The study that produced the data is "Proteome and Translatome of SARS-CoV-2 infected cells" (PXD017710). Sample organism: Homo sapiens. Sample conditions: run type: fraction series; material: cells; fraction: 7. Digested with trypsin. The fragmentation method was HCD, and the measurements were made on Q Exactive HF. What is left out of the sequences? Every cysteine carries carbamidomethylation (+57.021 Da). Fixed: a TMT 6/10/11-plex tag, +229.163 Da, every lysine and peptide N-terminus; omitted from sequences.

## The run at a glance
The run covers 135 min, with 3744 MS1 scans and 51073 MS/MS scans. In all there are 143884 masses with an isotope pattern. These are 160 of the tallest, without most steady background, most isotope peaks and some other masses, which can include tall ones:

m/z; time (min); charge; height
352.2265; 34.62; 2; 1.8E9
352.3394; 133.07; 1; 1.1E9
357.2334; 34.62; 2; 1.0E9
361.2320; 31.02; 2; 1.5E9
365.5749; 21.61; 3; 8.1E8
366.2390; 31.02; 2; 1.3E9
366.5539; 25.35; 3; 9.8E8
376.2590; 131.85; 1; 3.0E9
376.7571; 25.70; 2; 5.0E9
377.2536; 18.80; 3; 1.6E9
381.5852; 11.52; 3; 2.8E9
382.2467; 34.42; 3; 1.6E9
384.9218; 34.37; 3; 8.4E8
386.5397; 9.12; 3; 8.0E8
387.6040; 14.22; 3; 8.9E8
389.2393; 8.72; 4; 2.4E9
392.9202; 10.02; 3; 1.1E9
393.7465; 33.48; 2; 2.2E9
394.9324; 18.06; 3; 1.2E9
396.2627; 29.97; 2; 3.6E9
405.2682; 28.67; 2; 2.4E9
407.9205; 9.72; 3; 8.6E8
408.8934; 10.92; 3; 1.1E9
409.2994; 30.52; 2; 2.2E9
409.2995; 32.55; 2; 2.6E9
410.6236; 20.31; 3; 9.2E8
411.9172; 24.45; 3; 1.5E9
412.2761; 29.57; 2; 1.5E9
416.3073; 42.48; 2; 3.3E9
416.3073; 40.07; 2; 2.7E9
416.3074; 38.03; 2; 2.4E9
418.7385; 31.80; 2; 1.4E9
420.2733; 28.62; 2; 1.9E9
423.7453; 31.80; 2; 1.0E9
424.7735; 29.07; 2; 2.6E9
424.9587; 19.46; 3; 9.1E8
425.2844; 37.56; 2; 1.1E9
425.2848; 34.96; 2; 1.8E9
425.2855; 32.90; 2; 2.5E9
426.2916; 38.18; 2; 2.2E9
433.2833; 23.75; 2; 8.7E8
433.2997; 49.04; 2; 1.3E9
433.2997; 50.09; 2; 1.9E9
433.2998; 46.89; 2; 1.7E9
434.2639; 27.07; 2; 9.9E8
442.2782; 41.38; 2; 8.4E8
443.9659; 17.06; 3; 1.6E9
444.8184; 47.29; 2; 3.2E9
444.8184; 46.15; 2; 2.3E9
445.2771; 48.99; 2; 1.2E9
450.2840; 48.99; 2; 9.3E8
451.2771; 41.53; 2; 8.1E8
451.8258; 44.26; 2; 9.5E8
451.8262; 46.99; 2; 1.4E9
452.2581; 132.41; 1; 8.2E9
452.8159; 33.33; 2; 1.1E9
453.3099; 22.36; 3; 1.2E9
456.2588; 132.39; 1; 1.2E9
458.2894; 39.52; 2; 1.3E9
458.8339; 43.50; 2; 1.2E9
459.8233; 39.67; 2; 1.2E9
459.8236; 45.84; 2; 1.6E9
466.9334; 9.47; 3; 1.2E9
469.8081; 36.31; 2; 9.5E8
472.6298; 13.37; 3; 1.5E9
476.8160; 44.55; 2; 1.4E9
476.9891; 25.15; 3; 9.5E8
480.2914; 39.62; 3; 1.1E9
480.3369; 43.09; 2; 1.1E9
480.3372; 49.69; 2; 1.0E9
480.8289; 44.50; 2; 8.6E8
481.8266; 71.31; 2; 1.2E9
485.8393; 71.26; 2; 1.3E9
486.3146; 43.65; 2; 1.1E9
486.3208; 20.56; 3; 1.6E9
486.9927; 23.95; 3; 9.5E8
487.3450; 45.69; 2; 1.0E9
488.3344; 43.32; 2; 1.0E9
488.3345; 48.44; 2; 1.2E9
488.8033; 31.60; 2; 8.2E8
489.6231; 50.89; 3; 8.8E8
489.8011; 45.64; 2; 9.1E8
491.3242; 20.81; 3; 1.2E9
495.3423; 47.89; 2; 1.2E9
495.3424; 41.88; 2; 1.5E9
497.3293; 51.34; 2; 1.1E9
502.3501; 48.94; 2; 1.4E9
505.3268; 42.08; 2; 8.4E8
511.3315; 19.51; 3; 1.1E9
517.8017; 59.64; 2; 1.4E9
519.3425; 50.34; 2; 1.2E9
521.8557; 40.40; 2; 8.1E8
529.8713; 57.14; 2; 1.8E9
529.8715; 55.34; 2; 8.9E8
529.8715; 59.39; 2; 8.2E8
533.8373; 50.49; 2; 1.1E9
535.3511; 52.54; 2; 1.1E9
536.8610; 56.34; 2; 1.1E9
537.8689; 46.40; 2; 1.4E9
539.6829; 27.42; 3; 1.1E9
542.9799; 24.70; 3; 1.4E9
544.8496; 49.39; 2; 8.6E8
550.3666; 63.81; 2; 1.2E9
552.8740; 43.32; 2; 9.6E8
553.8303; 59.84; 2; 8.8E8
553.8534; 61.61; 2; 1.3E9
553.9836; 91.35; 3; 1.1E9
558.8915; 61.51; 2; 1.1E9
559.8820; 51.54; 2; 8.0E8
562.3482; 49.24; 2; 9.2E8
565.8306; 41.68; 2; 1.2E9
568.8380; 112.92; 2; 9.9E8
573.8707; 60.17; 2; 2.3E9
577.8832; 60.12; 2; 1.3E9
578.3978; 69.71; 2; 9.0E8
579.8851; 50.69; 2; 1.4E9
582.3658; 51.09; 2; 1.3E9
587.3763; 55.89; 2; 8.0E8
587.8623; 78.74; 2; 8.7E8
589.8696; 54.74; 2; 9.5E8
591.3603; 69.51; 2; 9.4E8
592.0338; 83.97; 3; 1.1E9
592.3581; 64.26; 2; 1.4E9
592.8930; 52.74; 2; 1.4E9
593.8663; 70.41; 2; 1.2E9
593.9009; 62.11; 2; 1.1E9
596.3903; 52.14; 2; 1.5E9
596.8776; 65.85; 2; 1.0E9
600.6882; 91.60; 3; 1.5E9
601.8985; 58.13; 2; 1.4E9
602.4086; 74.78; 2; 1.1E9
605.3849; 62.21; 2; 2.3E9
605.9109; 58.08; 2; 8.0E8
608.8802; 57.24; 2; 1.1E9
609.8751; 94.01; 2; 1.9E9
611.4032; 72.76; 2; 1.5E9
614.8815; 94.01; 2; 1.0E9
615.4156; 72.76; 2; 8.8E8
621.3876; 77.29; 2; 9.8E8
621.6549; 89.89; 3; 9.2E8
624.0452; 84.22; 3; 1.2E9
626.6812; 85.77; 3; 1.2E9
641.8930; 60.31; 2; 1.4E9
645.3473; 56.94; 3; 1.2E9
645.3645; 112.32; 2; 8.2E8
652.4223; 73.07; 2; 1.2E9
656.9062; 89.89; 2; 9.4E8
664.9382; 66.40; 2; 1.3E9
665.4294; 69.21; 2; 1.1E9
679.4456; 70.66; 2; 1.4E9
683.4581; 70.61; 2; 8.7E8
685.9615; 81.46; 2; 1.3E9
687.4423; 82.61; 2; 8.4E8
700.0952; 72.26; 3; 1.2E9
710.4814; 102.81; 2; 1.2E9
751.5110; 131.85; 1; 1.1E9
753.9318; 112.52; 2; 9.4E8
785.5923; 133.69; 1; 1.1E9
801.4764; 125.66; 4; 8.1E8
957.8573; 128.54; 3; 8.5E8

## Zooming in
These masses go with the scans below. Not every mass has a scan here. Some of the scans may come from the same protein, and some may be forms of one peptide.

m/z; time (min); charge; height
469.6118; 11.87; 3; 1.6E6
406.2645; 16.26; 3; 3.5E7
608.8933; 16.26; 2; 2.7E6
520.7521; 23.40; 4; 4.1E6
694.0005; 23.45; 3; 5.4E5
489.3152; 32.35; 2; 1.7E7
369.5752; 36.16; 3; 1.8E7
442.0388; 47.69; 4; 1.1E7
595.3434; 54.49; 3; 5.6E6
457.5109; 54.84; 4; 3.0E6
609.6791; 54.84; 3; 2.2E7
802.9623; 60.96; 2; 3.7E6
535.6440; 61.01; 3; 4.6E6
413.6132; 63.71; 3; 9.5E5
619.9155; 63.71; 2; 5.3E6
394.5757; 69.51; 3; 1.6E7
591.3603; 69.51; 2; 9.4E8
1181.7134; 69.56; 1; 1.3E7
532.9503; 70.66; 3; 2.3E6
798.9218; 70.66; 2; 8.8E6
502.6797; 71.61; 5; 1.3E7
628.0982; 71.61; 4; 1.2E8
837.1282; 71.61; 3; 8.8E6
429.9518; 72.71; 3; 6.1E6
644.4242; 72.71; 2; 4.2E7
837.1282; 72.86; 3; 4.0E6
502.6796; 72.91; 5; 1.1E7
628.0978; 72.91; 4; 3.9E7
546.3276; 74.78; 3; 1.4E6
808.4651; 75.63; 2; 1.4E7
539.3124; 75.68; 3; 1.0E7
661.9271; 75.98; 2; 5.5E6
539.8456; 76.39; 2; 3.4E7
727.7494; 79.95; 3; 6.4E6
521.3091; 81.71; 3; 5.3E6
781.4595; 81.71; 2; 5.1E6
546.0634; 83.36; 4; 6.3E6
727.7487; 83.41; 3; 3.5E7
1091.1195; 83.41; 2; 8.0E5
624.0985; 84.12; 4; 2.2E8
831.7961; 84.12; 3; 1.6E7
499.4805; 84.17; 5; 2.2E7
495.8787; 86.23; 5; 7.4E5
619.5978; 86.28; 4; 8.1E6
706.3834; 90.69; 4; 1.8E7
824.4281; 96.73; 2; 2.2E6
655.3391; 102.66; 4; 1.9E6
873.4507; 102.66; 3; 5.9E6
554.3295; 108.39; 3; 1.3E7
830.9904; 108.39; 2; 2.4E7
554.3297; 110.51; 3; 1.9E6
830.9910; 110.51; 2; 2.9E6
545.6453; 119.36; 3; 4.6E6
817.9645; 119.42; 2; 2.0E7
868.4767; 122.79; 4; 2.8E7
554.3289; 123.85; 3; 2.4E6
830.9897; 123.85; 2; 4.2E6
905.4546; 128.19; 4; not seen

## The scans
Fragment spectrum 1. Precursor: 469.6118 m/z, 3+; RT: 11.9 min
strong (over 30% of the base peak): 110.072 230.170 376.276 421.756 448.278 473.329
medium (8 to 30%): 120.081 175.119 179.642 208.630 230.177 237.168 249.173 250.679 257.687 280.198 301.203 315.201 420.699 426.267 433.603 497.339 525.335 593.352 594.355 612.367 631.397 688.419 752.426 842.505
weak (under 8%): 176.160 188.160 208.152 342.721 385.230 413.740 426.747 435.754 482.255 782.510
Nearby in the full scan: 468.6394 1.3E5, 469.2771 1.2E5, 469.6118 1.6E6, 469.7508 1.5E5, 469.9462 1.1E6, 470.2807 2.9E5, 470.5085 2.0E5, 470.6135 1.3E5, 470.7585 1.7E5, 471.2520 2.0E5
Assignment: RGVSM(ox)GTPK, 99%
From: Cation-independent mannose-6-phosphate receptor (IGF2R, P11717)
Explained peaks: 376.276 [y1]; 473.329 [y2]; 237.168 [y2 2+]; 631.397 [y4]; 315.201 [b4 2+]; 426.267 [b2-NH3]; 525.335 [b3-NH3]; 612.367 [b4-NH3]; 448.278 [p-CH4SO 3+]; 230.170 [intact tag]

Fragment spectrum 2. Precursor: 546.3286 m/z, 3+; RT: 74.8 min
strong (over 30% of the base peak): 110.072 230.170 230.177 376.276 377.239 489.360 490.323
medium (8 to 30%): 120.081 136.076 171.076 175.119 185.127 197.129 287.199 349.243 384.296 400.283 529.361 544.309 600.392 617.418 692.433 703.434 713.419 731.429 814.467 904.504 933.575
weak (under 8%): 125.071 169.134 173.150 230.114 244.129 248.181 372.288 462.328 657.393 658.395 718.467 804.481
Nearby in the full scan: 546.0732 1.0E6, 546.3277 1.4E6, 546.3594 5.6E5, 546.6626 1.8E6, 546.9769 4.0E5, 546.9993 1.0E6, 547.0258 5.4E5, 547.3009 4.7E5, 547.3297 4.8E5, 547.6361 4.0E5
Assignment: FLGPSTSTQIK, 99%
From: BTB/POZ domain-containing protein KCTD18 (KCTD18, Q6PI47)
Explained peaks: 376.276 [y1]; 489.360 [y2]; 617.418 [y3]; 718.467 [y4]; 377.239 [b1]; 490.323 [b2]; 731.429 [b5]; 600.392 [y3-NH3]; 713.419 [b5-H2O]; 814.467 [b6-H2O]; 349.243 [a1]; 462.328 [a2]; 703.434 [a5]; 230.114 [int. TQ]; 120.081 [F immonium]; 230.170 [intact tag]

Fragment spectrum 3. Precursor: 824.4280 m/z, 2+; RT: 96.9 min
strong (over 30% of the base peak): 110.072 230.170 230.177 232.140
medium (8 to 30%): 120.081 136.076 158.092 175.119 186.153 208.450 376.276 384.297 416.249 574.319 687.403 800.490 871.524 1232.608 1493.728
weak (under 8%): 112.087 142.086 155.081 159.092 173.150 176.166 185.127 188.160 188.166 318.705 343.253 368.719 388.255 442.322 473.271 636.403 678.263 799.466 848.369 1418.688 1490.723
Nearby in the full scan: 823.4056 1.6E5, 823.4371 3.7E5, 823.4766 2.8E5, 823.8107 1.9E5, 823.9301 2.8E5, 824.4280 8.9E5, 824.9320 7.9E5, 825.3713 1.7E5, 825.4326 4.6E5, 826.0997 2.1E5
Assignment: WGTLLAVGCNDGR, 99%
From: Retinoblastoma-binding protein 5 (RBBP5, Q15291)
Explained peaks: 175.119 [y1]; 232.140 [y2]; 678.263 [y6]; 848.369 [y8]; 1232.608 [y12]; 416.249 [b1]; 473.271 [b2]; 574.319 [b3]; 687.403 [b4]; 800.490 [b5]; 871.524 [b6]; 158.092 [y1-NH3]; 388.255 [a1]; 112.087 [R-NH3 immonium]; 159.092 [W immonium]; 230.170 [intact tag]

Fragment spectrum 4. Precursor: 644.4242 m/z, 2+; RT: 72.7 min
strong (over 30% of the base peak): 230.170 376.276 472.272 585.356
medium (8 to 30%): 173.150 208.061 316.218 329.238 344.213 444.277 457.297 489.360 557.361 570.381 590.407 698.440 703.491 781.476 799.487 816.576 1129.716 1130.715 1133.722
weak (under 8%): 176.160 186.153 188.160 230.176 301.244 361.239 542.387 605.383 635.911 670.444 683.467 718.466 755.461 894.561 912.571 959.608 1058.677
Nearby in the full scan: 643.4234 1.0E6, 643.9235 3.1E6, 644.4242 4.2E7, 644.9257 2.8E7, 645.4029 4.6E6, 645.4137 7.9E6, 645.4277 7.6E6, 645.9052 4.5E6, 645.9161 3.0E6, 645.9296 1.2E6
Assignment: NQLLTLK, 90%
Explained peaks: 376.276 [y1]; 489.360 [y2]; 590.407 [y3]; 703.491 [y4]; 816.576 [y5]; 344.213 [b1]; 472.272 [b2]; 585.356 [b3]; 698.440 [b4]; 799.487 [b5]; 912.571 [b6]; 781.476 [b5-H2O]; 894.561 [b6-H2O]; 316.218 [a1]; 444.277 [a2]; 557.361 [a3]; 670.444 [a4]; 635.911 [p-NH3 2+]; 230.170 [intact tag]
Likely interfering peptide: VAGLLTQK (2+, m/z 644.42): 457.297 [b3]; 570.381 [b4]; 605.383 [y3]; 683.467 [b5]; 718.466 [y4]; 959.608 [y7]

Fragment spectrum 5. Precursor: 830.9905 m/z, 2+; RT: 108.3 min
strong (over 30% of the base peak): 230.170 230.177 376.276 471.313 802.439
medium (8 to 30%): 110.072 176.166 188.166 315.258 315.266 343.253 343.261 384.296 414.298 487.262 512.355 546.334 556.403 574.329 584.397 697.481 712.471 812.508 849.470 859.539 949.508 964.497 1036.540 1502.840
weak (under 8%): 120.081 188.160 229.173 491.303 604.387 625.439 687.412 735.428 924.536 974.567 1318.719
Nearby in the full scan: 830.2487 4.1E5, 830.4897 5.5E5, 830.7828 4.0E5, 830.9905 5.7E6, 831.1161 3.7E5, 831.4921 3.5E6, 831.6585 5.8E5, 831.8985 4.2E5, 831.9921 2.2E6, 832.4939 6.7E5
Assignment: IQLIN(deam)NMLDK, 99%
From: Phosphoglycerate kinase 1 (PGK1, P00558)
Explained peaks: 376.276 [y1]; 491.303 [y2]; 604.387 [y3]; 735.428 [y4]; 849.470 [y5]; 964.497 [y6]; 1318.719 [y9]; 343.253 [b1]; 471.313 [b2]; 584.397 [b3]; 697.481 [b4]; 812.508 [b5]; 315.258 [a1]; 556.403 [a3]; 230.170 [intact tag]

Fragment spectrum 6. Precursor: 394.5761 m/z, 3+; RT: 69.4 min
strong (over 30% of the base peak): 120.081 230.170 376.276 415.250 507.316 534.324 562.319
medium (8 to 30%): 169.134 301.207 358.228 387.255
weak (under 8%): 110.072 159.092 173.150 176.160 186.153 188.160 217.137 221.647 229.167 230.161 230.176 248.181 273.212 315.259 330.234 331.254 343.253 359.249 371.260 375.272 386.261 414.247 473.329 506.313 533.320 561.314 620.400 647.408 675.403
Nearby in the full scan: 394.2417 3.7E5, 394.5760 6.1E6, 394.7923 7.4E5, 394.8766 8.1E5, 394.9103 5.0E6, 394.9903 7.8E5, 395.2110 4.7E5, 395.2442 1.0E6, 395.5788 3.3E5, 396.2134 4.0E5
Assignment: AGGFLMK, 99%
From: Phosphoglycerate kinase 1 (PGK1, P00558)
Explained peaks: 376.276 [y1]; 507.316 [y2]; 620.400 [y3]; 301.207 [b1]; 358.228 [b2]; 415.250 [b3]; 562.319 [b4]; 675.403 [b5]; 359.249 [y1-NH3]; 273.212 [a1]; 330.234 [a2]; 387.255 [a3]; 534.324 [a4]; 647.408 [a5]; 120.081 [F immonium]; 230.170 [intact tag]

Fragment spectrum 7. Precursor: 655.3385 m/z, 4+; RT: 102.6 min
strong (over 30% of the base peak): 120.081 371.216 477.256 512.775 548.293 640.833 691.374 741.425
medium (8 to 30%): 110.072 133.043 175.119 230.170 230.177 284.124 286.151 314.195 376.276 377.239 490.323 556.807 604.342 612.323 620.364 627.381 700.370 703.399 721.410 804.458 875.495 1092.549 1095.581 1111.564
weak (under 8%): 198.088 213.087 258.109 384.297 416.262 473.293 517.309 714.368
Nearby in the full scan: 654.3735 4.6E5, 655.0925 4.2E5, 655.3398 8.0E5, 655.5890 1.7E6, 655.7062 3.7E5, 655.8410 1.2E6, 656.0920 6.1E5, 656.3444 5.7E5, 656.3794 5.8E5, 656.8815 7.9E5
Assignment: FLHNPDAAQGFVGCALSSTIQR, 99%
From: Methanethiol oxidase (SELENBP1, Q13228)
Explained peaks: 175.119 [y1]; 416.262 [y3]; 517.309 [y4]; 604.342 [y5]; 691.374 [y6]; 804.458 [y7]; 875.495 [y8]; 1092.549 [y10]; 377.239 [b1]; 490.323 [b2]; 627.381 [b3]; 314.195 [b3 2+]; 741.425 [b4]; 371.216 [b4 2+]; 477.256 [b6 2+]; 512.775 [b7 2+]; 1095.581 [b8]; 548.293 [b8 2+]; 612.323 [b9 2+]; 640.833 [b10 2+]; 714.368 [b11 2+]; 286.151 [y2-NH3]; 213.087 [int. PD]; 258.109 [int. DAA]; 284.124 [int. PDA]; 110.072 [H immonium]; 120.081 [F immonium]; 133.043 [C(cam) immonium]; 230.170 [intact tag]

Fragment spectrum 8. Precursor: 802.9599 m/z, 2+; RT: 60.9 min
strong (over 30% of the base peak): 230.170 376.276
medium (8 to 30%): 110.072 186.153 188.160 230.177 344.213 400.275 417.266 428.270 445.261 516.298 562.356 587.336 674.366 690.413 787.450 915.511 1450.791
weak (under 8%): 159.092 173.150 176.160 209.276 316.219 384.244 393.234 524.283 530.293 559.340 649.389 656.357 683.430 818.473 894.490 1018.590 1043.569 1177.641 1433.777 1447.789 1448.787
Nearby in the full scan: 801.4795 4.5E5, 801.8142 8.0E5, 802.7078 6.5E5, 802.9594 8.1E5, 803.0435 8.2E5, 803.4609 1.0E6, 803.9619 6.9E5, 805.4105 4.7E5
Assignment: NTAASLQQWK, 99%
From: Survival motor neuron protein (SMN1, Q16637)
Explained peaks: 376.276 [y1]; 562.356 [y2]; 690.413 [y3]; 818.473 [y4]; 1018.590 [y6]; 344.213 [b1]; 445.261 [b2]; 516.298 [b3]; 587.336 [b4]; 674.366 [b5]; 787.450 [b6]; 915.511 [b7]; 1043.569 [b8]; 656.357 [b5-H2O]; 316.219 [a1]; 417.266 [a2]; 559.340 [a4]; 159.092 [W immonium]; 230.170 [intact tag]

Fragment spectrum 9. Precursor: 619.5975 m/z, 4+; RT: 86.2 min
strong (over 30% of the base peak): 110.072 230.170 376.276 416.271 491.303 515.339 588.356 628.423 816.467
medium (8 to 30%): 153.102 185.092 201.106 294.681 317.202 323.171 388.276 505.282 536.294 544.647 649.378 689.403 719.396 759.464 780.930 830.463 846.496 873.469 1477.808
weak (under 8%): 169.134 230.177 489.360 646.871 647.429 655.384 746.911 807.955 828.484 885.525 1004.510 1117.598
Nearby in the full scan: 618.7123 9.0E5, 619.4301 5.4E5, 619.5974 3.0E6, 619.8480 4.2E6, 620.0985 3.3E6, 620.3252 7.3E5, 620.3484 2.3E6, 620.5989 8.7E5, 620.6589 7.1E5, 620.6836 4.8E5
Assignment: SVVLMSHLGRPD(-h2o)GVPMPDK, 85%; or anything else, 15%
From: Phosphoglycerate kinase 1 (PGK1, P00558)
Explained peaks: 376.276 [y1]; 491.303 [y2]; 588.356 [y3]; 294.681 [y3 2+]; 719.396 [y4]; 746.911 [y12 2+]; 317.202 [b1]; 416.271 [b2]; 515.339 [b3]; 628.423 [b4]; 759.464 [b5]; 846.496 [b6]; 655.384 [b10 2+]; 780.930 [b13 2+]; 830.463 [b14 2+]; 828.484 [b6-H2O]; 646.871 [b10-NH3 2+]; 388.276 [a2]; 110.072 [H immonium]; 230.170 [intact tag]

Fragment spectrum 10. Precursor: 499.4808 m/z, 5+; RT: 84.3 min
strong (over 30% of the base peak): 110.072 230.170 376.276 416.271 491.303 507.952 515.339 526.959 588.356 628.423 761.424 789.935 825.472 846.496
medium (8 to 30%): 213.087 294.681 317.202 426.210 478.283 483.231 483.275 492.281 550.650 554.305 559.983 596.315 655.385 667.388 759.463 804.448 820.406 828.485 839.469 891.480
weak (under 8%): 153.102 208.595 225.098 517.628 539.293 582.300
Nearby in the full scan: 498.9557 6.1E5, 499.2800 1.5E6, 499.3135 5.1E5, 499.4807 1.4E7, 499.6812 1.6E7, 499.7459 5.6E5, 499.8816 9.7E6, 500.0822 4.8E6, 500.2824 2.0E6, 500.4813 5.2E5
Against scan 9, this peptide measures about 18.01 Da heavier. The peaks in common include scan 9's b4, b5, b6, b10 2+, y1, y2, y3 and y3 2+. Shifted by that mass, divided by the ion's charge: that scan's b13 2+ to 789.935, b14 2+ to 839.469.
Assignment: SVVLMSHLGRPDGVPMPDK, 99%
From: Phosphoglycerate kinase 1 (PGK1, P00558)
Explained peaks: 376.276 [y1]; 491.303 [y2]; 588.356 [y3]; 294.681 [y3 2+]; 317.202 [b1]; 416.271 [b2]; 515.339 [b3]; 628.423 [b4]; 759.463 [b5]; 846.496 [b6]; 492.281 [b7 2+]; 655.385 [b10 2+]; 761.424 [b12 2+]; 507.952 [b12 3+]; 789.935 [b13 2+]; 526.959 [b13 3+]; 839.469 [b14 2+]; 559.983 [b14 3+]; 828.485 [b6-H2O]; 483.275 [b7-H2O 2+]; 213.087 [int. PD]; 225.098 [int. SH]; 426.210 [int. GRPD]; 110.072 [H immonium]; 230.170 [intact tag]

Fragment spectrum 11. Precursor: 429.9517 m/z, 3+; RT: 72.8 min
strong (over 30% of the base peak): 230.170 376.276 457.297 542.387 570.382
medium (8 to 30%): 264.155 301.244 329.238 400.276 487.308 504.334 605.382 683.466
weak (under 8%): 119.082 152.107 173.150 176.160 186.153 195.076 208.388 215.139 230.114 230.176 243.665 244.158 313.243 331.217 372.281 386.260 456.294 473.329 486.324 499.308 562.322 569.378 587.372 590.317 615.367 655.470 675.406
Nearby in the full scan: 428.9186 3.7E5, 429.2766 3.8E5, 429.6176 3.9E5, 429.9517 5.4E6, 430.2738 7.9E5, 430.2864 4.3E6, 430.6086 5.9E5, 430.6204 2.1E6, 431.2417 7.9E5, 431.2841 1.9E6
Assignment: VAGLLTQK, 99%
From: Cation-independent mannose-6-phosphate receptor (IGF2R, P11717)
Explained peaks: 376.276 [y1]; 504.334 [y2]; 605.382 [y3]; 329.238 [b1]; 400.276 [b2]; 457.297 [b3]; 570.382 [b4]; 683.466 [b5]; 486.324 [y2-H2O]; 487.308 [y2-NH3]; 244.158 [y2-NH3 2+]; 587.372 [y3-H2O]; 301.244 [a1]; 372.281 [a2]; 542.387 [a4]; 655.470 [a5]; 215.139 [int. LT]; 230.114 [int. TQ]; 230.170 [intact tag]

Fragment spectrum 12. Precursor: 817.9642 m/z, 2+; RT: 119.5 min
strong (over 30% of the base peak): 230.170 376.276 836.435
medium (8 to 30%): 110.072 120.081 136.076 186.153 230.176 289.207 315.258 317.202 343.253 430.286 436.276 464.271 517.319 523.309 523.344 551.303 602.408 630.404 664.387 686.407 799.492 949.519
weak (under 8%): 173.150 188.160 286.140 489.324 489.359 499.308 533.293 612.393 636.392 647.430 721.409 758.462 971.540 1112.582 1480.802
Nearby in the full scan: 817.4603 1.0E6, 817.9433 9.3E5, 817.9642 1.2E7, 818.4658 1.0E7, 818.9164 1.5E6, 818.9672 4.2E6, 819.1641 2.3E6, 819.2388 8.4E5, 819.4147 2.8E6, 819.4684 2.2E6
Assignment: SFSLGDIYFK, 99%
From: Cation-independent mannose-6-phosphate receptor (IGF2R, P11717)
Explained peaks: 376.276 [y1]; 523.344 [y2]; 686.407 [y3]; 799.492 [y4]; 971.540 [y6]; 317.202 [b1]; 464.271 [b2]; 551.303 [b3]; 664.387 [b4]; 721.409 [b5]; 836.435 [b6]; 949.519 [b7]; 1112.582 [b8]; 533.293 [b3-H2O]; 289.207 [a1]; 436.276 [a2]; 523.309 [a3]; 636.392 [a4]; 286.140 [int. LGD]; 120.081 [F immonium]; 136.076 [Y immonium]; 230.170 [intact tag]

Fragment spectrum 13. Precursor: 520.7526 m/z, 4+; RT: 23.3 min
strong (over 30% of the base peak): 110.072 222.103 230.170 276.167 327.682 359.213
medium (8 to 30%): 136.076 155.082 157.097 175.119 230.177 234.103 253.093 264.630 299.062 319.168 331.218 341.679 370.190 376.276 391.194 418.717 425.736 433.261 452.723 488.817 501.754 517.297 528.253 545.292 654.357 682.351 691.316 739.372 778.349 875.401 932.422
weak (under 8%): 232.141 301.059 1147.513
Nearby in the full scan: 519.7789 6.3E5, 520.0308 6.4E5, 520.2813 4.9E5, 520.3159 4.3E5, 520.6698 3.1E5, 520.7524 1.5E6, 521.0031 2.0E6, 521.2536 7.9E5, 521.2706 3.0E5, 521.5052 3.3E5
Assignment: EWHGPPSQGPSYHDTR, 99%
From: SAFB-like transcription modulator (SLTM, Q9NWH9)
Explained peaks: 175.119 [y1]; 276.167 [y2]; 391.194 [y3]; 528.253 [y4]; 264.630 [y4 2+]; 691.316 [y5]; 778.349 [y6]; 875.401 [y7]; 932.422 [y8]; 1147.513 [y10]; 359.213 [b1]; 545.292 [b2]; 682.351 [b3]; 341.679 [b3 2+]; 739.372 [b4]; 370.190 [b4 2+]; 418.717 [b5 2+]; 501.754 [b7-H2O 2+]; 331.218 [a1]; 517.297 [a2]; 654.357 [a3]; 155.082 [int. GP]; 253.093 [int. HD]; 110.072 [H immonium]; 136.076 [Y immonium]; 230.170 [intact tag]

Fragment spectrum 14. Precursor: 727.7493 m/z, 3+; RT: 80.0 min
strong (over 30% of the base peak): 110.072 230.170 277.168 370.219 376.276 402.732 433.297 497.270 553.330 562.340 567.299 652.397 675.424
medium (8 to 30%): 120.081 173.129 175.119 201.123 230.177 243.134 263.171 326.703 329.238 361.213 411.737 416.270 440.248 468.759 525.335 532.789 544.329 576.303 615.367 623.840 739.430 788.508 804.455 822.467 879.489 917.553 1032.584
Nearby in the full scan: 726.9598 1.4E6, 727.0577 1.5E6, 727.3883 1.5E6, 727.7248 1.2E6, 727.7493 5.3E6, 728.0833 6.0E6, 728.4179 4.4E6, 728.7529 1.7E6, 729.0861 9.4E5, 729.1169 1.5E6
Assignment: VSHVST(-h2o)GGGASLELLEGK, 75%; or VSHVS(-h2o)TGGGASLELLEGK, 15%
Localization is not certain.
From: Phosphoglycerate kinase 1 (PGK1, P00558) (or a close relative)
Explained peaks (top candidate): 376.276 [y1]; 433.297 [y2]; 562.340 [y3]; 675.424 [y4]; 788.508 [y5]; 917.553 [y6]; 329.238 [b1]; 416.270 [b2]; 553.330 [b3]; 277.168 [b3 2+]; 652.397 [b4]; 326.703 [b4 2+]; 739.430 [b5]; 370.219 [b5 2+]; 822.467 [b6]; 411.737 [b6 2+]; 879.489 [b7]; 440.248 [b7 2+]; 468.759 [b8 2+]; 497.270 [b9 2+]; 532.789 [b10 2+]; 576.303 [b11 2+]; 544.329 [y3-H2O]; 361.213 [b5-H2O 2+]; 804.455 [b6-H2O]; 402.732 [b6-H2O 2+]; 567.299 [b11-H2O 2+]; 623.840 [b12-H2O 2+]; 525.335 [a3]; 173.129 [int. SL-CO]; 201.123 [int. SL]; 243.134 [int. LE]; 110.072 [H immonium]; 230.170 [intact tag]

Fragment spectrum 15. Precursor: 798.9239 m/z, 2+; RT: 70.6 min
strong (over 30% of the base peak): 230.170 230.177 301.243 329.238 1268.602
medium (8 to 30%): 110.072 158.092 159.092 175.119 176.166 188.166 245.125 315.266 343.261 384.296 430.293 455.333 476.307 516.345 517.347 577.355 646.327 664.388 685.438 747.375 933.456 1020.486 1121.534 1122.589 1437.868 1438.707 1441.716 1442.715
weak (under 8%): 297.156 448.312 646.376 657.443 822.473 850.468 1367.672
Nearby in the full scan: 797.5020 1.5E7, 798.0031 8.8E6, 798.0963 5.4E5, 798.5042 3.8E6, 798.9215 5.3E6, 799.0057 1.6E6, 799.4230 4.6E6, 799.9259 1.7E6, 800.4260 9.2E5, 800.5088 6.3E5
Assignment: VFTSWTGGGAAASR, 99%
From: Protease 1 (P15636, Achromobacter lyticus), a common contaminant
Explained peaks: 175.119 [y1]; 646.327 [y8]; 747.375 [y9]; 933.456 [y10]; 1020.486 [y11]; 1121.534 [y12]; 1268.602 [y13]; 329.238 [b1]; 476.307 [b2]; 577.355 [b3]; 664.388 [b4]; 850.468 [b5]; 1122.589 [b9]; 158.092 [y1-NH3]; 245.125 [y2-NH3]; 646.376 [b4-H2O]; 301.243 [a1]; 448.312 [a2]; 822.473 [a5]; 159.092 [W immonium]; 230.170 [intact tag]

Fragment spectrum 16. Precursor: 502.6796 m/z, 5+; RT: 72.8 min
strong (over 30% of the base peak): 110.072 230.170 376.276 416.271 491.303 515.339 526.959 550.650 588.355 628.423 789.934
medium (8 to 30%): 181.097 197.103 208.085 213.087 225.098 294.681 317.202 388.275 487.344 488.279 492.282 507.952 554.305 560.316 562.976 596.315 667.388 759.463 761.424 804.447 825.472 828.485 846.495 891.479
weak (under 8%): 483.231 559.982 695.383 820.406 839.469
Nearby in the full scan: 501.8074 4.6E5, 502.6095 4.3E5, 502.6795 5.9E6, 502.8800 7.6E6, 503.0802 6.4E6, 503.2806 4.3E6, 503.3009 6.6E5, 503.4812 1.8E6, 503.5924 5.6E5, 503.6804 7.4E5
Against scan 10, this peptide measures about 15.99 Da heavier. Shared peaks include scan 10's b13 2+, b13 3+, b14 2+, b14 3+, y1, y2, y3 and y3 2+.
Assignment: SVVLMSHLGRPDGVPM(ox)PDK, 99%
From: Phosphoglycerate kinase 1 (PGK1, P00558)
Explained peaks: 376.276 [y1]; 491.303 [y2]; 588.355 [y3]; 294.681 [y3 2+]; 317.202 [b1]; 416.271 [b2]; 515.339 [b3]; 628.423 [b4]; 759.463 [b5]; 846.495 [b6]; 492.282 [b7 2+]; 761.424 [b12 2+]; 507.952 [b12 3+]; 789.934 [b13 2+]; 526.959 [b13 3+]; 839.469 [b14 2+]; 559.982 [b14 3+]; 828.485 [b6-H2O]; 388.275 [a2]; 487.344 [a3]; 197.103 [int. SH-CO]; 213.087 [int. PD]; 225.098 [int. SH]; 110.072 [H immonium]; 230.170 [intact tag]; 560.316 [b14 3+ M+1]

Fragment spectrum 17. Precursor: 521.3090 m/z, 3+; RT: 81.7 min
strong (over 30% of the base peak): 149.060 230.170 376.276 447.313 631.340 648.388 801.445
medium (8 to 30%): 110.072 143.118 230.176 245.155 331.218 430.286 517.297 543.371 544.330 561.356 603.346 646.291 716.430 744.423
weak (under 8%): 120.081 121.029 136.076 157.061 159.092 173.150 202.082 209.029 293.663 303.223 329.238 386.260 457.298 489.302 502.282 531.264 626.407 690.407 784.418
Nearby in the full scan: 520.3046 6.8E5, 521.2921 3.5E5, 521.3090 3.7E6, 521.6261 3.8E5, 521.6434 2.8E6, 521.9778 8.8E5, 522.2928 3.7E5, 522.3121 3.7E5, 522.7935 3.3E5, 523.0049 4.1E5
Assignment: TWNLGLSNAK, 99%
From: Cation-independent mannose-6-phosphate receptor (IGF2R, P11717)
Explained peaks: 376.276 [y1]; 447.313 [y2]; 561.356 [y3]; 648.388 [y4]; 331.218 [b1]; 517.297 [b2]; 631.340 [b3]; 744.423 [b4]; 801.445 [b5]; 430.286 [y2-NH3]; 544.330 [y3-NH3]; 784.418 [b5-NH3]; 303.223 [a1]; 489.302 [a2]; 603.346 [a3]; 716.430 [a4]; 202.082 [int. SN]; 159.092 [W immonium]; 230.170 [intact tag]

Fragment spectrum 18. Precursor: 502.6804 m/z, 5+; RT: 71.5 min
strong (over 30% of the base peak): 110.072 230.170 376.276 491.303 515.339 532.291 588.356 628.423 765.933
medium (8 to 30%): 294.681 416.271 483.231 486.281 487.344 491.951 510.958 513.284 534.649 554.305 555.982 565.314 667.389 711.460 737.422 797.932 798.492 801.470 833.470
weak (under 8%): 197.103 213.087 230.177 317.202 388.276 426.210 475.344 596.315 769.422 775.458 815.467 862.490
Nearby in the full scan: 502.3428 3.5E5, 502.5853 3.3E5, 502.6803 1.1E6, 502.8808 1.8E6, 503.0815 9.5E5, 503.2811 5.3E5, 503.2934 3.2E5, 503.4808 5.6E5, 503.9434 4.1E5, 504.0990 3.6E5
The same precursor as scan 16. A modification may sit on another residue here, which would move the fragments between the two sites. The peaks in common include scan 16's b1, b2, b3, b4, y1, y2, y3 and y3 2+.
Assignment: SVVLM(ox)SHLGRPDGVPMPDK, 99%
From: Phosphoglycerate kinase 1 (PGK1, P00558)
Explained peaks: 376.276 [y1]; 491.303 [y2]; 588.356 [y3]; 294.681 [y3 2+]; 317.202 [b1]; 416.271 [b2]; 515.339 [b3]; 628.423 [b4]; 775.458 [b5]; 862.490 [b6]; 769.422 [b12 2+]; 513.284 [b12 3+]; 797.932 [b13 2+]; 532.291 [b13 3+]; 565.314 [b14 3+]; 711.460 [b5-CH4SO]; 798.492 [b6-CH4SO]; 388.276 [a2]; 487.344 [a3]; 213.087 [int. PD]; 426.210 [int. GRPD]; 110.072 [H immonium]; 230.170 [intact tag]

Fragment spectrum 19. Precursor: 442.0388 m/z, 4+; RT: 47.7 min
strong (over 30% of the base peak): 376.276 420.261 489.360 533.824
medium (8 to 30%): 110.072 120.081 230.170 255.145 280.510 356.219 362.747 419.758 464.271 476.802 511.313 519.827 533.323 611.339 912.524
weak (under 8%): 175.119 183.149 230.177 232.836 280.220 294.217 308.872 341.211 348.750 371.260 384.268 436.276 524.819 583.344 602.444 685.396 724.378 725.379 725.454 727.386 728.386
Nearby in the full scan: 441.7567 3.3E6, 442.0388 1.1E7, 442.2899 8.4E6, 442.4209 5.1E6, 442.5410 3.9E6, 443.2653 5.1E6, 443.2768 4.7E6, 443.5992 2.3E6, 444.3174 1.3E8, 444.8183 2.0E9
Assignment: KHDLNPLIK, 99%
From: Cation-independent mannose-6-phosphate receptor (IGF2R, P11717)
Explained peaks: 376.276 [y1]; 489.360 [y2]; 602.444 [y3]; 294.217 [b1 2+]; 362.747 [b2 2+]; 420.261 [b3 2+]; 280.510 [b3 3+]; 476.802 [b4 2+]; 533.824 [b5 2+]; 356.219 [b5 3+]; 524.819 [b5-H2O 2+]; 110.072 [H immonium]; 230.170 [intact tag]

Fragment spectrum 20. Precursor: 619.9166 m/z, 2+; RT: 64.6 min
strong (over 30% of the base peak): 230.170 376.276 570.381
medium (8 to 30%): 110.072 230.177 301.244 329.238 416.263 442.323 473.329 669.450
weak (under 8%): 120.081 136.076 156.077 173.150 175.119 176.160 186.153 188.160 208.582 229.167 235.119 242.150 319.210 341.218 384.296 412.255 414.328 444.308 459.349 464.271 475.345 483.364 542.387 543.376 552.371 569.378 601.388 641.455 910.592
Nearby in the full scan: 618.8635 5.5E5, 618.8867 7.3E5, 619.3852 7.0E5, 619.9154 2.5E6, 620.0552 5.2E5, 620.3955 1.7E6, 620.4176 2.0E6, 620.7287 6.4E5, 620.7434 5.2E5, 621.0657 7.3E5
Assignment: VIQVPPK, 99%
From: Methanethiol oxidase (SELENBP1, Q13228)
Explained peaks: 376.276 [y1]; 473.329 [y2]; 910.592 [y6]; 329.238 [b1]; 442.323 [b2]; 570.381 [b3]; 669.450 [b4]; 552.371 [b3-H2O]; 301.244 [a1]; 414.328 [a2]; 542.387 [a3]; 641.455 [a4]; 242.150 [int. IQ]; 341.218 [int. IQV]; 230.170 [intact tag]

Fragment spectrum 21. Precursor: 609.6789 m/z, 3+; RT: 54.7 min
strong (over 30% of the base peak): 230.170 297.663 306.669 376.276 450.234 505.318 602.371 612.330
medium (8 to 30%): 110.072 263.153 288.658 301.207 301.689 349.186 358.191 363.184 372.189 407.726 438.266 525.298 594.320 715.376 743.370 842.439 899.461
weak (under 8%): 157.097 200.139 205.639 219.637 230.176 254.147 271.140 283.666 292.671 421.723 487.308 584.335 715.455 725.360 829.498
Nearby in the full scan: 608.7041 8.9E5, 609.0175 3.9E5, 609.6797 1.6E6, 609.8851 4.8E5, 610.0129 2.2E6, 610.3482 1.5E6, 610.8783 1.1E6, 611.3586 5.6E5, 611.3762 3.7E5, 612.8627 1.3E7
Assignment: AHSSMVGVNLPQ(deam)K, 99%
From: Phosphoglycerate kinase 1 (PGK1, P00558)
Explained peaks: 376.276 [y1]; 505.318 [y2]; 602.371 [y3]; 301.689 [y3 2+]; 715.455 [y4]; 829.498 [y5]; 301.207 [b1]; 438.266 [b2]; 219.637 [b2 2+]; 525.298 [b3]; 263.153 [b3 2+]; 612.330 [b4]; 306.669 [b4 2+]; 743.370 [b5]; 372.189 [b5 2+]; 842.439 [b6]; 421.723 [b6 2+]; 899.461 [b7]; 450.234 [b7 2+]; 487.308 [y2-H2O]; 254.147 [b3-H2O 2+]; 594.320 [b4-H2O]; 297.663 [b4-H2O 2+]; 725.360 [b5-H2O]; 363.184 [b5-H2O 2+]; 584.335 [a4]; 715.376 [a5]; 157.097 [int. VG]; 271.140 [int. GVN]; 110.072 [H immonium]; 230.170 [intact tag]

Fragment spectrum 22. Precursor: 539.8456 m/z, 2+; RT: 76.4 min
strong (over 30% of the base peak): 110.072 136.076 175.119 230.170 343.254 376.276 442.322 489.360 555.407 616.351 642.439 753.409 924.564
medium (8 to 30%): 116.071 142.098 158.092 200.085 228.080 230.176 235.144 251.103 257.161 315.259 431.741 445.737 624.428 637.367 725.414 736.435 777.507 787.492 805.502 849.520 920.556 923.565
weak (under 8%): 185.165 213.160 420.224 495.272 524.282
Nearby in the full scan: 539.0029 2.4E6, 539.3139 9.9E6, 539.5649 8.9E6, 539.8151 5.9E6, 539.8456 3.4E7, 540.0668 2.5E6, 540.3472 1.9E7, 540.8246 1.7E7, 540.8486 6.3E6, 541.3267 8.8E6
Assignment: LVLSYVR, 95%
From: Cation-independent mannose-6-phosphate receptor (IGF2R, P11717) (or a close relative)
Explained peaks: 175.119 [y1]; 524.282 [y4]; 637.367 [y5]; 736.435 [y6]; 343.254 [b1]; 442.322 [b2]; 555.407 [b3]; 642.439 [b4]; 805.502 [b5]; 158.092 [y1-NH3]; 257.161 [y2-NH3]; 420.224 [y3-NH3]; 624.428 [b4-H2O]; 787.492 [b5-H2O]; 315.259 [a1]; 777.507 [a5]; 185.165 [int. VL-CO]; 213.160 [int. VL]; 251.103 [int. SY]; 136.076 [Y immonium]; 230.170 [intact tag]

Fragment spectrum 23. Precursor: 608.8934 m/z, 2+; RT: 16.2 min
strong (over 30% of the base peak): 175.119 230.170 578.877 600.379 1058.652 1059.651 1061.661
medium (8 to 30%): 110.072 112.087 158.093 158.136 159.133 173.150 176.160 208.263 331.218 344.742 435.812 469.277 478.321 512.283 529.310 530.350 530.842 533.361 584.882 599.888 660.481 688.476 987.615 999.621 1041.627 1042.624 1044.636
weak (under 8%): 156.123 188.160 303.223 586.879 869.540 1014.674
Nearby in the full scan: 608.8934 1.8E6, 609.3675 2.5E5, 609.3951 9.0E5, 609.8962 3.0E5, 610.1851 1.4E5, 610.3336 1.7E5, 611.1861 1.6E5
Assignment: TKPLGSR, 95%
From: Tripeptidyl-peptidase 2 (TPP2, P29144)
Explained peaks: 175.119 [y1]; 529.310 [y5]; 331.218 [b1]; 688.476 [b2]; 478.321 [b5 2+]; 158.093 [y1-NH3]; 512.283 [y5-NH3]; 869.540 [y6-NH3]; 303.223 [a1]; 660.481 [a2]; 599.888 [p-H2O 2+]; 600.379 [p-NH3 2+]; 112.087 [R-NH3 immonium]; 230.170 [intact tag]

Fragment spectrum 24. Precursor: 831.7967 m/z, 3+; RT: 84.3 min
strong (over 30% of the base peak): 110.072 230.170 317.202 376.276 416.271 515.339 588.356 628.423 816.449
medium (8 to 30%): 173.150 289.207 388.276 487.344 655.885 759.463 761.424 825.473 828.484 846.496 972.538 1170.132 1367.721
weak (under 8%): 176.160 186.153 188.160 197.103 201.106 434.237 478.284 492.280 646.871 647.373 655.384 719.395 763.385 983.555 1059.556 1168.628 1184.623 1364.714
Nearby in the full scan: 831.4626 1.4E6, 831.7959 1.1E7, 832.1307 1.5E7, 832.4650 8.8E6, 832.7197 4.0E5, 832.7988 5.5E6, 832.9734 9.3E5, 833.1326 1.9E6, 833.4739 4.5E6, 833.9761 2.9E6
Same neutral mass as scan 10, in a different charge state and at about the same time. Recurring here: scan 10's b4, b5, b6, b7 2+, b10 2+, b12 2+, y1 and y3.
Assignment: SVVLMSHLGRPDGVPMPDK, 99%
From: Phosphoglycerate kinase 1 (PGK1, P00558)
Explained peaks: 376.276 [y1]; 588.356 [y3]; 719.395 [y4]; 816.449 [y5]; 972.538 [y7]; 1184.623 [y9]; 317.202 [b1]; 416.271 [b2]; 515.339 [b3]; 628.423 [b4]; 759.463 [b5]; 846.496 [b6]; 983.555 [b7]; 492.280 [b7 2+]; 655.384 [b10 2+]; 761.424 [b12 2+]; 1059.556 [b18 2+]; 828.484 [b6-H2O]; 646.871 [b10-NH3 2+]; 289.207 [a1]; 388.276 [a2]; 487.344 [a3]; 110.072 [H immonium]; 230.170 [intact tag]; 647.373 [b10-NH3 2+ M+1]; 655.885 [b10 2+ M+1]

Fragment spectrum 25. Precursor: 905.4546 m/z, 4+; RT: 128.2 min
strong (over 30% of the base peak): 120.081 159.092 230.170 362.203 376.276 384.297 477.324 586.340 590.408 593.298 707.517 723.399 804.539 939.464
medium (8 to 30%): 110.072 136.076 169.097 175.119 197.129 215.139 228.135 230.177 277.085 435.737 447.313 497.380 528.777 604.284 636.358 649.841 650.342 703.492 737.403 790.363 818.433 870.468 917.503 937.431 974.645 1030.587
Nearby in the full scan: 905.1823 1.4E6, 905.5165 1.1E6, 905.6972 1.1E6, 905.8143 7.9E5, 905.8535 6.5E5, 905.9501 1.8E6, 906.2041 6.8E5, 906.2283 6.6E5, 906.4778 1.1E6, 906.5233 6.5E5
Assignment: ATYATSDFTLLELNNAANPAFNLFWAGWDR, 60%; or anything else, 40%
From: Protease 1 (P15636, Achromobacter lyticus), a common contaminant, if the peptide is right
Explained peaks: 175.119 [y1]; 604.284 [y5]; 790.363 [y6]; 937.431 [y7]; 636.358 [b4]; 737.403 [b5]; 939.464 [b7]; 120.081 [F immonium]; 136.076 [Y immonium]; 159.092 [W immonium]; 230.170 [intact tag]
Likely interfering peptide: QLNHFWEIVVQDGITLITK (3+, m/z 904.86): 376.276 [y1]; 477.324 [y2]; 590.408 [y3]; 703.492 [y4]; 804.539 [y5]; 974.645 [y7]

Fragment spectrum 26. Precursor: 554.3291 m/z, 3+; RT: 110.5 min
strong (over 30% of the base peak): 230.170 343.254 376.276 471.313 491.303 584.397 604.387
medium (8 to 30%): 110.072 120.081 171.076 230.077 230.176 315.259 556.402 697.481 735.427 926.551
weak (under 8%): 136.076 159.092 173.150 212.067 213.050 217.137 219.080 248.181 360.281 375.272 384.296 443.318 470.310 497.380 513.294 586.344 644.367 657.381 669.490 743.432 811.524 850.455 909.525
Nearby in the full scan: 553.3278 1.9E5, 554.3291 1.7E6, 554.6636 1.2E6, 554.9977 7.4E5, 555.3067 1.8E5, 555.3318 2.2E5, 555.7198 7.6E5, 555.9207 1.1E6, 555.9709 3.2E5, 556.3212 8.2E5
Same neutral mass as scan 5, in a different charge state, but 2 min later. A modification may sit on another residue here, which would move the fragments between the two sites. Shared peaks include scan 5's b1, b2, b3, b4, y1, y2, y3 and y4.
Assignment: IQLINN(deam)MLDK, 99%
From: Phosphoglycerate kinase 1 (PGK1, P00558)
Explained peaks: 376.276 [y1]; 491.303 [y2]; 604.387 [y3]; 735.427 [y4]; 850.455 [y5]; 343.254 [b1]; 471.313 [b2]; 584.397 [b3]; 697.481 [b4]; 811.524 [b5]; 926.551 [b6]; 909.525 [b6-NH3]; 315.259 [a1]; 443.318 [a2]; 556.402 [a3]; 669.490 [a4]; 230.077 [int. NN(deam)]; 230.170 [intact tag]

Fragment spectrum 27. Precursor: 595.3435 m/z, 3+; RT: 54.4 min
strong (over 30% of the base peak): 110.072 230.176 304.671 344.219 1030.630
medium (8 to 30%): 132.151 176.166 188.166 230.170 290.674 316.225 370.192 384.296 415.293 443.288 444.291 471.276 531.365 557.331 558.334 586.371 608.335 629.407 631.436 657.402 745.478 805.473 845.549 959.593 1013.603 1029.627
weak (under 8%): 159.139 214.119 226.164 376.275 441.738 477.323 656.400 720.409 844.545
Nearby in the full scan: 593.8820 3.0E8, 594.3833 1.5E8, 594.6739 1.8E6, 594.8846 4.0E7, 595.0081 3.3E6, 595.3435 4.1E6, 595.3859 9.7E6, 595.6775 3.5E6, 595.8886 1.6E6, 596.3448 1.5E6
Assignment: SPGHMVILDQTK, 99%
From: SAFB-like transcription modulator (SLTM, Q9NWH9)
Explained peaks: 376.275 [y1]; 477.323 [y2]; 720.409 [y4]; 471.276 [b3]; 608.335 [b4]; 304.671 [b4 2+]; 370.192 [b5 2+]; 110.072 [H immonium]; 230.170 [intact tag]

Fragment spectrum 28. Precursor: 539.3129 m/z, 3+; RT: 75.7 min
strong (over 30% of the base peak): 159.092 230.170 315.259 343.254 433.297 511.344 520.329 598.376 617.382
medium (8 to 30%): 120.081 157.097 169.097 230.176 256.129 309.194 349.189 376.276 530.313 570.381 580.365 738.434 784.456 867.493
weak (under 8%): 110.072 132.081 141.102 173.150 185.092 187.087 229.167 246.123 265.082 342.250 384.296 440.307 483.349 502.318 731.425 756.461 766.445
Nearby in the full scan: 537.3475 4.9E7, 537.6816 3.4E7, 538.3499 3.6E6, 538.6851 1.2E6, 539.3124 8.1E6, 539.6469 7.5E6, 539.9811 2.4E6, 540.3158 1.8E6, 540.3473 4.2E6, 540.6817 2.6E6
Assignment: IPASWTNPSGK, 99%
From: Tripeptidyl-peptidase 2 (TPP2, P29144)
Explained peaks: 376.276 [y1]; 433.297 [y2]; 520.329 [y3]; 617.382 [y4]; 309.194 [y4 2+]; 731.425 [y5]; 343.254 [b1]; 440.307 [b2]; 511.344 [b3]; 598.376 [b4]; 784.456 [b5]; 502.318 [y3-H2O]; 580.365 [b4-H2O]; 766.445 [b5-H2O]; 867.493 [b6-H2O]; 315.259 [a1]; 483.349 [a3]; 570.381 [a4]; 756.461 [a5]; 141.102 [int. PA-CO]; 157.097 [int. PS-CO]; 169.097 [int. PA]; 185.092 [int. PS]; 256.129 [int. PAS]; 159.092 [W immonium]; 230.170 [intact tag]

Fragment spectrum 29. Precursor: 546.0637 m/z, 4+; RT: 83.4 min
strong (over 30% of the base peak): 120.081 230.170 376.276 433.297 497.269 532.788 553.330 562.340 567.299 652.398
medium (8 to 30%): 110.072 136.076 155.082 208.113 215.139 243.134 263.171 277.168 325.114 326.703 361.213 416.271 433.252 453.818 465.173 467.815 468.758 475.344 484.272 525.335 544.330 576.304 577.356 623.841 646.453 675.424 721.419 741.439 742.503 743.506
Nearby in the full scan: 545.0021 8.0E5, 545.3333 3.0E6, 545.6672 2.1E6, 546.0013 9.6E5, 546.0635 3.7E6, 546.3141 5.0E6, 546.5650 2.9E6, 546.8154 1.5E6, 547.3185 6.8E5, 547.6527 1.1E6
Assignment: VSHVS(-h2o)TGGGASLELLEGK, 85%; or anything else, 15%
From: Phosphoglycerate kinase 1 (PGK1, P00558) (or a close relative)
Explained peaks: 376.276 [y1]; 433.297 [y2]; 562.340 [y3]; 675.424 [y4]; 416.271 [b2]; 553.330 [b3]; 277.168 [b3 2+]; 652.398 [b4]; 326.703 [b4 2+]; 721.419 [b5]; 361.213 [b5 2+]; 468.758 [b8 2+]; 497.269 [b9 2+]; 532.788 [b10 2+]; 576.304 [b11 2+]; 544.330 [y3-H2O]; 567.299 [b11-H2O 2+]; 623.841 [b12-H2O 2+]; 525.335 [a3]; 215.139 [int. LE-CO]; 243.134 [int. LE]; 110.072 [H immonium]; 230.170 [intact tag]

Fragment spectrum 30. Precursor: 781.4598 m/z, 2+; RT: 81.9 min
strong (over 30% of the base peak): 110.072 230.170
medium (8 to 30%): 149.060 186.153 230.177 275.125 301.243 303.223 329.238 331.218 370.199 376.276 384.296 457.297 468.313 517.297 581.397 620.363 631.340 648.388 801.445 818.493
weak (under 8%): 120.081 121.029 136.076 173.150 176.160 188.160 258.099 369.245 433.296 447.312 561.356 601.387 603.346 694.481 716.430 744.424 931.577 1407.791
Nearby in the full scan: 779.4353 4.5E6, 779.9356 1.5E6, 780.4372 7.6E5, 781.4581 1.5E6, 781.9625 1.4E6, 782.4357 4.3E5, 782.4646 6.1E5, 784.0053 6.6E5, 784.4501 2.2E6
Same neutral mass as scan 17, in a different charge state and at about the same time. Shared peaks include that scan's b2, b3, b4, b5, y1, y2, y3 and y4.
Assignment: TWNLGLSNAK, 99%
From: Cation-independent mannose-6-phosphate receptor (IGF2R, P11717)
Explained peaks: 376.276 [y1]; 447.312 [y2]; 561.356 [y3]; 648.388 [y4]; 818.493 [y6]; 931.577 [y7]; 331.218 [b1]; 517.297 [b2]; 631.340 [b3]; 744.424 [b4]; 801.445 [b5]; 303.223 [a1]; 603.346 [a3]; 716.430 [a4]; 230.170 [intact tag]

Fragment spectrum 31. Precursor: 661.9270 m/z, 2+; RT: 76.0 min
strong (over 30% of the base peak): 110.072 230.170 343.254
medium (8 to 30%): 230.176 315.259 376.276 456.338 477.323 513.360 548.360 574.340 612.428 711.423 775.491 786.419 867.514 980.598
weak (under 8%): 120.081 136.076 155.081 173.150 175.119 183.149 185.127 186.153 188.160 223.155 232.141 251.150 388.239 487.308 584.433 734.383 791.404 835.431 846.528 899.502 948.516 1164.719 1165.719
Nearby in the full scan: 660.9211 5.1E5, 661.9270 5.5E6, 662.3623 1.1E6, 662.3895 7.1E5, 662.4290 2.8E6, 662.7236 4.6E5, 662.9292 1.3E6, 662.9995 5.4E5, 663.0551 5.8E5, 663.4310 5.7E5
Assignment: IIGVYATK, 99%
From: BTB/POZ domain-containing protein KCTD18 (KCTD18, Q6PI47)
Explained peaks: 376.276 [y1]; 477.323 [y2]; 548.360 [y3]; 711.423 [y4]; 867.514 [y6]; 980.598 [y7]; 343.254 [b1]; 456.338 [b2]; 513.360 [b3]; 612.428 [b4]; 775.491 [b5]; 846.528 [b6]; 315.259 [a1]; 584.433 [a4]; 136.076 [Y immonium]; 230.170 [intact tag]
Likely interfering peptide: SAVSPDLHITPIYEGR (3+, m/z 662.03): 175.119 [y1]; 232.141 [y2]; 388.239 [b2]; 487.308 [b3]; 574.340 [b4]; 734.383 [y6]; 786.419 [b6]; 835.431 [y7]; 899.502 [b7]; 948.516 [y8]

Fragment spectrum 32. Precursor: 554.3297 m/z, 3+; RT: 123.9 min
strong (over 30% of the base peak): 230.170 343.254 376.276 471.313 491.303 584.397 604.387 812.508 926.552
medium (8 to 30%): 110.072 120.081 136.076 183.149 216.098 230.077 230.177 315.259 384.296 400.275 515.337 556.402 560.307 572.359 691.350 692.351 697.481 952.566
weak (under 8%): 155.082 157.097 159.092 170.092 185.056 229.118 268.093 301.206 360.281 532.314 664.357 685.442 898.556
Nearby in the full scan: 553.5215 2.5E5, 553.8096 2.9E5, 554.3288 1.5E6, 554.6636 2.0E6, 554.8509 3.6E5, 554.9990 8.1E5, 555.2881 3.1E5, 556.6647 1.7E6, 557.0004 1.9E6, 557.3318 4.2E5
The same neutral mass as scan 5, in a different charge state, but 16 min later. Shared peaks include that scan's b1, b2, b3, b4, b5, y1, y2 and y3.
Assignment: IQLIN(deam)NMLDK, 98%
From: Phosphoglycerate kinase 1 (PGK1, P00558)
Explained peaks: 376.276 [y1]; 491.303 [y2]; 604.387 [y3]; 343.254 [b1]; 471.313 [b2]; 584.397 [b3]; 697.481 [b4]; 812.508 [b5]; 926.552 [b6]; 315.259 [a1]; 556.402 [a3]; 898.556 [a6]; 229.118 [int. IN(deam)]; 230.077 [int. N(deam)N]; 230.170 [intact tag]

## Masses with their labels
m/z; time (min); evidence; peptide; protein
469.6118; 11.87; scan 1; RGVSM(ox)GTPK; IGF2R
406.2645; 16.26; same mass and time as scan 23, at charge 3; TKPLGSR; TPP2
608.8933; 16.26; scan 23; TKPLGSR; TPP2
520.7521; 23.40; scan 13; EWHGPPSQGPSYHDTR; SLTM
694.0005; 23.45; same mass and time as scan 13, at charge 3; EWHGPPSQGPSYHDTR; SLTM
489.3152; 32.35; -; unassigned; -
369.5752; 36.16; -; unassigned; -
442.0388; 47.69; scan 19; KHDLNPLIK; IGF2R
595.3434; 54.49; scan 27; SPGHMVILDQTK; SLTM
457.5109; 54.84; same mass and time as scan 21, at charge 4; AHSSMVGVNLPQ(deam)K; PGK1
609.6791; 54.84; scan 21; AHSSMVGVNLPQ(deam)K; PGK1
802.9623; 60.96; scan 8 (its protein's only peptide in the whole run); NTAASLQQWK; SMN1 (rests on one peptide)
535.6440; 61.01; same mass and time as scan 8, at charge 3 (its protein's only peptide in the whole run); NTAASLQQWK; SMN1 (rests on one peptide)
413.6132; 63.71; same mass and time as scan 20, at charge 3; VIQVPPK; SELENBP1
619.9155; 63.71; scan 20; VIQVPPK; SELENBP1
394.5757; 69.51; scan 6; AGGFLMK; PGK1
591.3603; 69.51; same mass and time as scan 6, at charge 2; AGGFLMK; PGK1
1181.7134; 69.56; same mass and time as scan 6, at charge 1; AGGFLMK; PGK1
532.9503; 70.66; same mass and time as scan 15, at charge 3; VFTSWTGGGAAASR; Protease 1 (P15636) of Achromobacter lyticus, a contaminant
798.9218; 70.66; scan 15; VFTSWTGGGAAASR; Protease 1 (P15636) of Achromobacter lyticus, a contaminant
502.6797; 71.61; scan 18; SVVLM(ox)SHLGRPDGVPMPDK; PGK1
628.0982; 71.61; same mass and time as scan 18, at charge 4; SVVLM(ox)SHLGRPDGVPMPDK; PGK1
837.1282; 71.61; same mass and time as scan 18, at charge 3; SVVLM(ox)SHLGRPDGVPMPDK; PGK1
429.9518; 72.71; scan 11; VAGLLTQK; IGF2R
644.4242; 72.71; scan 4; NQLLTLK; -
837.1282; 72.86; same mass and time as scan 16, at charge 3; SVVLMSHLGRPDGVPM(ox)PDK; PGK1
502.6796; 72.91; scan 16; SVVLMSHLGRPDGVPM(ox)PDK; PGK1
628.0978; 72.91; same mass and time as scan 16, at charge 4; SVVLMSHLGRPDGVPM(ox)PDK; PGK1
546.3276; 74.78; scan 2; FLGPSTSTQIK; KCTD18
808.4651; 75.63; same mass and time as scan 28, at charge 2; IPASWTNPSGK; TPP2
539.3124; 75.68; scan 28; IPASWTNPSGK; TPP2
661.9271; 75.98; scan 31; IIGVYATK; KCTD18
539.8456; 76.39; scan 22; LVLSYVR; IGF2R (or a close relative)
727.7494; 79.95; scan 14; VSHVST(-h2o)GGGASLELLEGK (site uncertain); PGK1 (or a close relative)
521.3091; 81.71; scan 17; TWNLGLSNAK; IGF2R
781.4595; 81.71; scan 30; TWNLGLSNAK; IGF2R
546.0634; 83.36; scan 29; VSHVS(-h2o)TGGGASLELLEGK; PGK1 (or a close relative)
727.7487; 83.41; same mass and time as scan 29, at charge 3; VSHVS(-h2o)TGGGASLELLEGK; PGK1 (or a close relative)
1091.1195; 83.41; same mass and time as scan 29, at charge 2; VSHVS(-h2o)TGGGASLELLEGK; PGK1 (or a close relative)
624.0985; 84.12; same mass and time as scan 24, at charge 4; SVVLMSHLGRPDGVPMPDK; PGK1
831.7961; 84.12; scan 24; SVVLMSHLGRPDGVPMPDK; PGK1
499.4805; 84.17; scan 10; SVVLMSHLGRPDGVPMPDK; PGK1
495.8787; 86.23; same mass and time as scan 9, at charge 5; SVVLMSHLGRPD(-h2o)GVPMPDK; PGK1
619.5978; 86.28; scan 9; SVVLMSHLGRPD(-h2o)GVPMPDK; PGK1
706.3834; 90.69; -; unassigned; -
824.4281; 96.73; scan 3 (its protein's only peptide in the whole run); WGTLLAVGCNDGR; RBBP5 (rests on one peptide)
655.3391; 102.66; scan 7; FLHNPDAAQGFVGCALSSTIQR; SELENBP1
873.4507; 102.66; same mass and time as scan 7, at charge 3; FLHNPDAAQGFVGCALSSTIQR; SELENBP1
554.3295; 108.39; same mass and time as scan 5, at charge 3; IQLIN(deam)NMLDK; PGK1
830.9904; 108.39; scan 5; IQLIN(deam)NMLDK; PGK1
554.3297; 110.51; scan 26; IQLINN(deam)MLDK; PGK1
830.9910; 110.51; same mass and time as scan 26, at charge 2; IQLINN(deam)MLDK; PGK1
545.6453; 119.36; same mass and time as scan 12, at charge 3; SFSLGDIYFK; IGF2R
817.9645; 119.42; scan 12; SFSLGDIYFK; IGF2R
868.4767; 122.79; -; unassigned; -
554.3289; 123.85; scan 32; IQLIN(deam)NMLDK; PGK1
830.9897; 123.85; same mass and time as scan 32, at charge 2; IQLIN(deam)NMLDK; PGK1
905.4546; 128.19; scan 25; ATYATSDFTLLELNNAANPAFNLFWAGWDR (uncertain); Protease 1 (P15636) of Achromobacter lyticus, a contaminant, if the peptide is right

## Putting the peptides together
- Scans 1, 11, 12, 17, 19, 22 and 30: 6 peptides of Cation-independent mannose-6-phosphate receptor (IGF2R, P11717). These scans cover residues 183-191, 260-266, 688-697, 1294-1301, 1768-1776 and 2147-2156 of its 2491 residues. 1 of the peptides could also come from a close relative.
- Scans 2 and 31: 2 peptides of BTB/POZ domain-containing protein KCTD18 (KCTD18, Q6PI47). These scans cover residues 159-166 and 278-288 of its 426 residues.
- Scans 5, 6, 9, 10, 14, 16, 18, 21, 24, 26, 29 and 32: 5 peptides of Phosphoglycerate kinase 1 (PGK1, P00558). These scans cover residues 57-75, 172-191, 221-230 and 389-406 of its 417 residues. 1 of the peptides could also come from a close relative.
- Scans 7 and 20: 2 peptides of Methanethiol oxidase (SELENBP1, Q13228). These scans cover residues 255-276 and 290-296 of its 472 residues.
- Scans 13 and 27: 2 peptides of SAFB-like transcription modulator (SLTM, Q9NWH9). These scans cover residues 553-564 and 967-982 of its 1034 residues.
- Scans 23 and 28: 2 peptides of Tripeptidyl-peptidase 2 (TPP2, P29144). These scans cover residues 99-109 and 804-810 of its 1249 residues.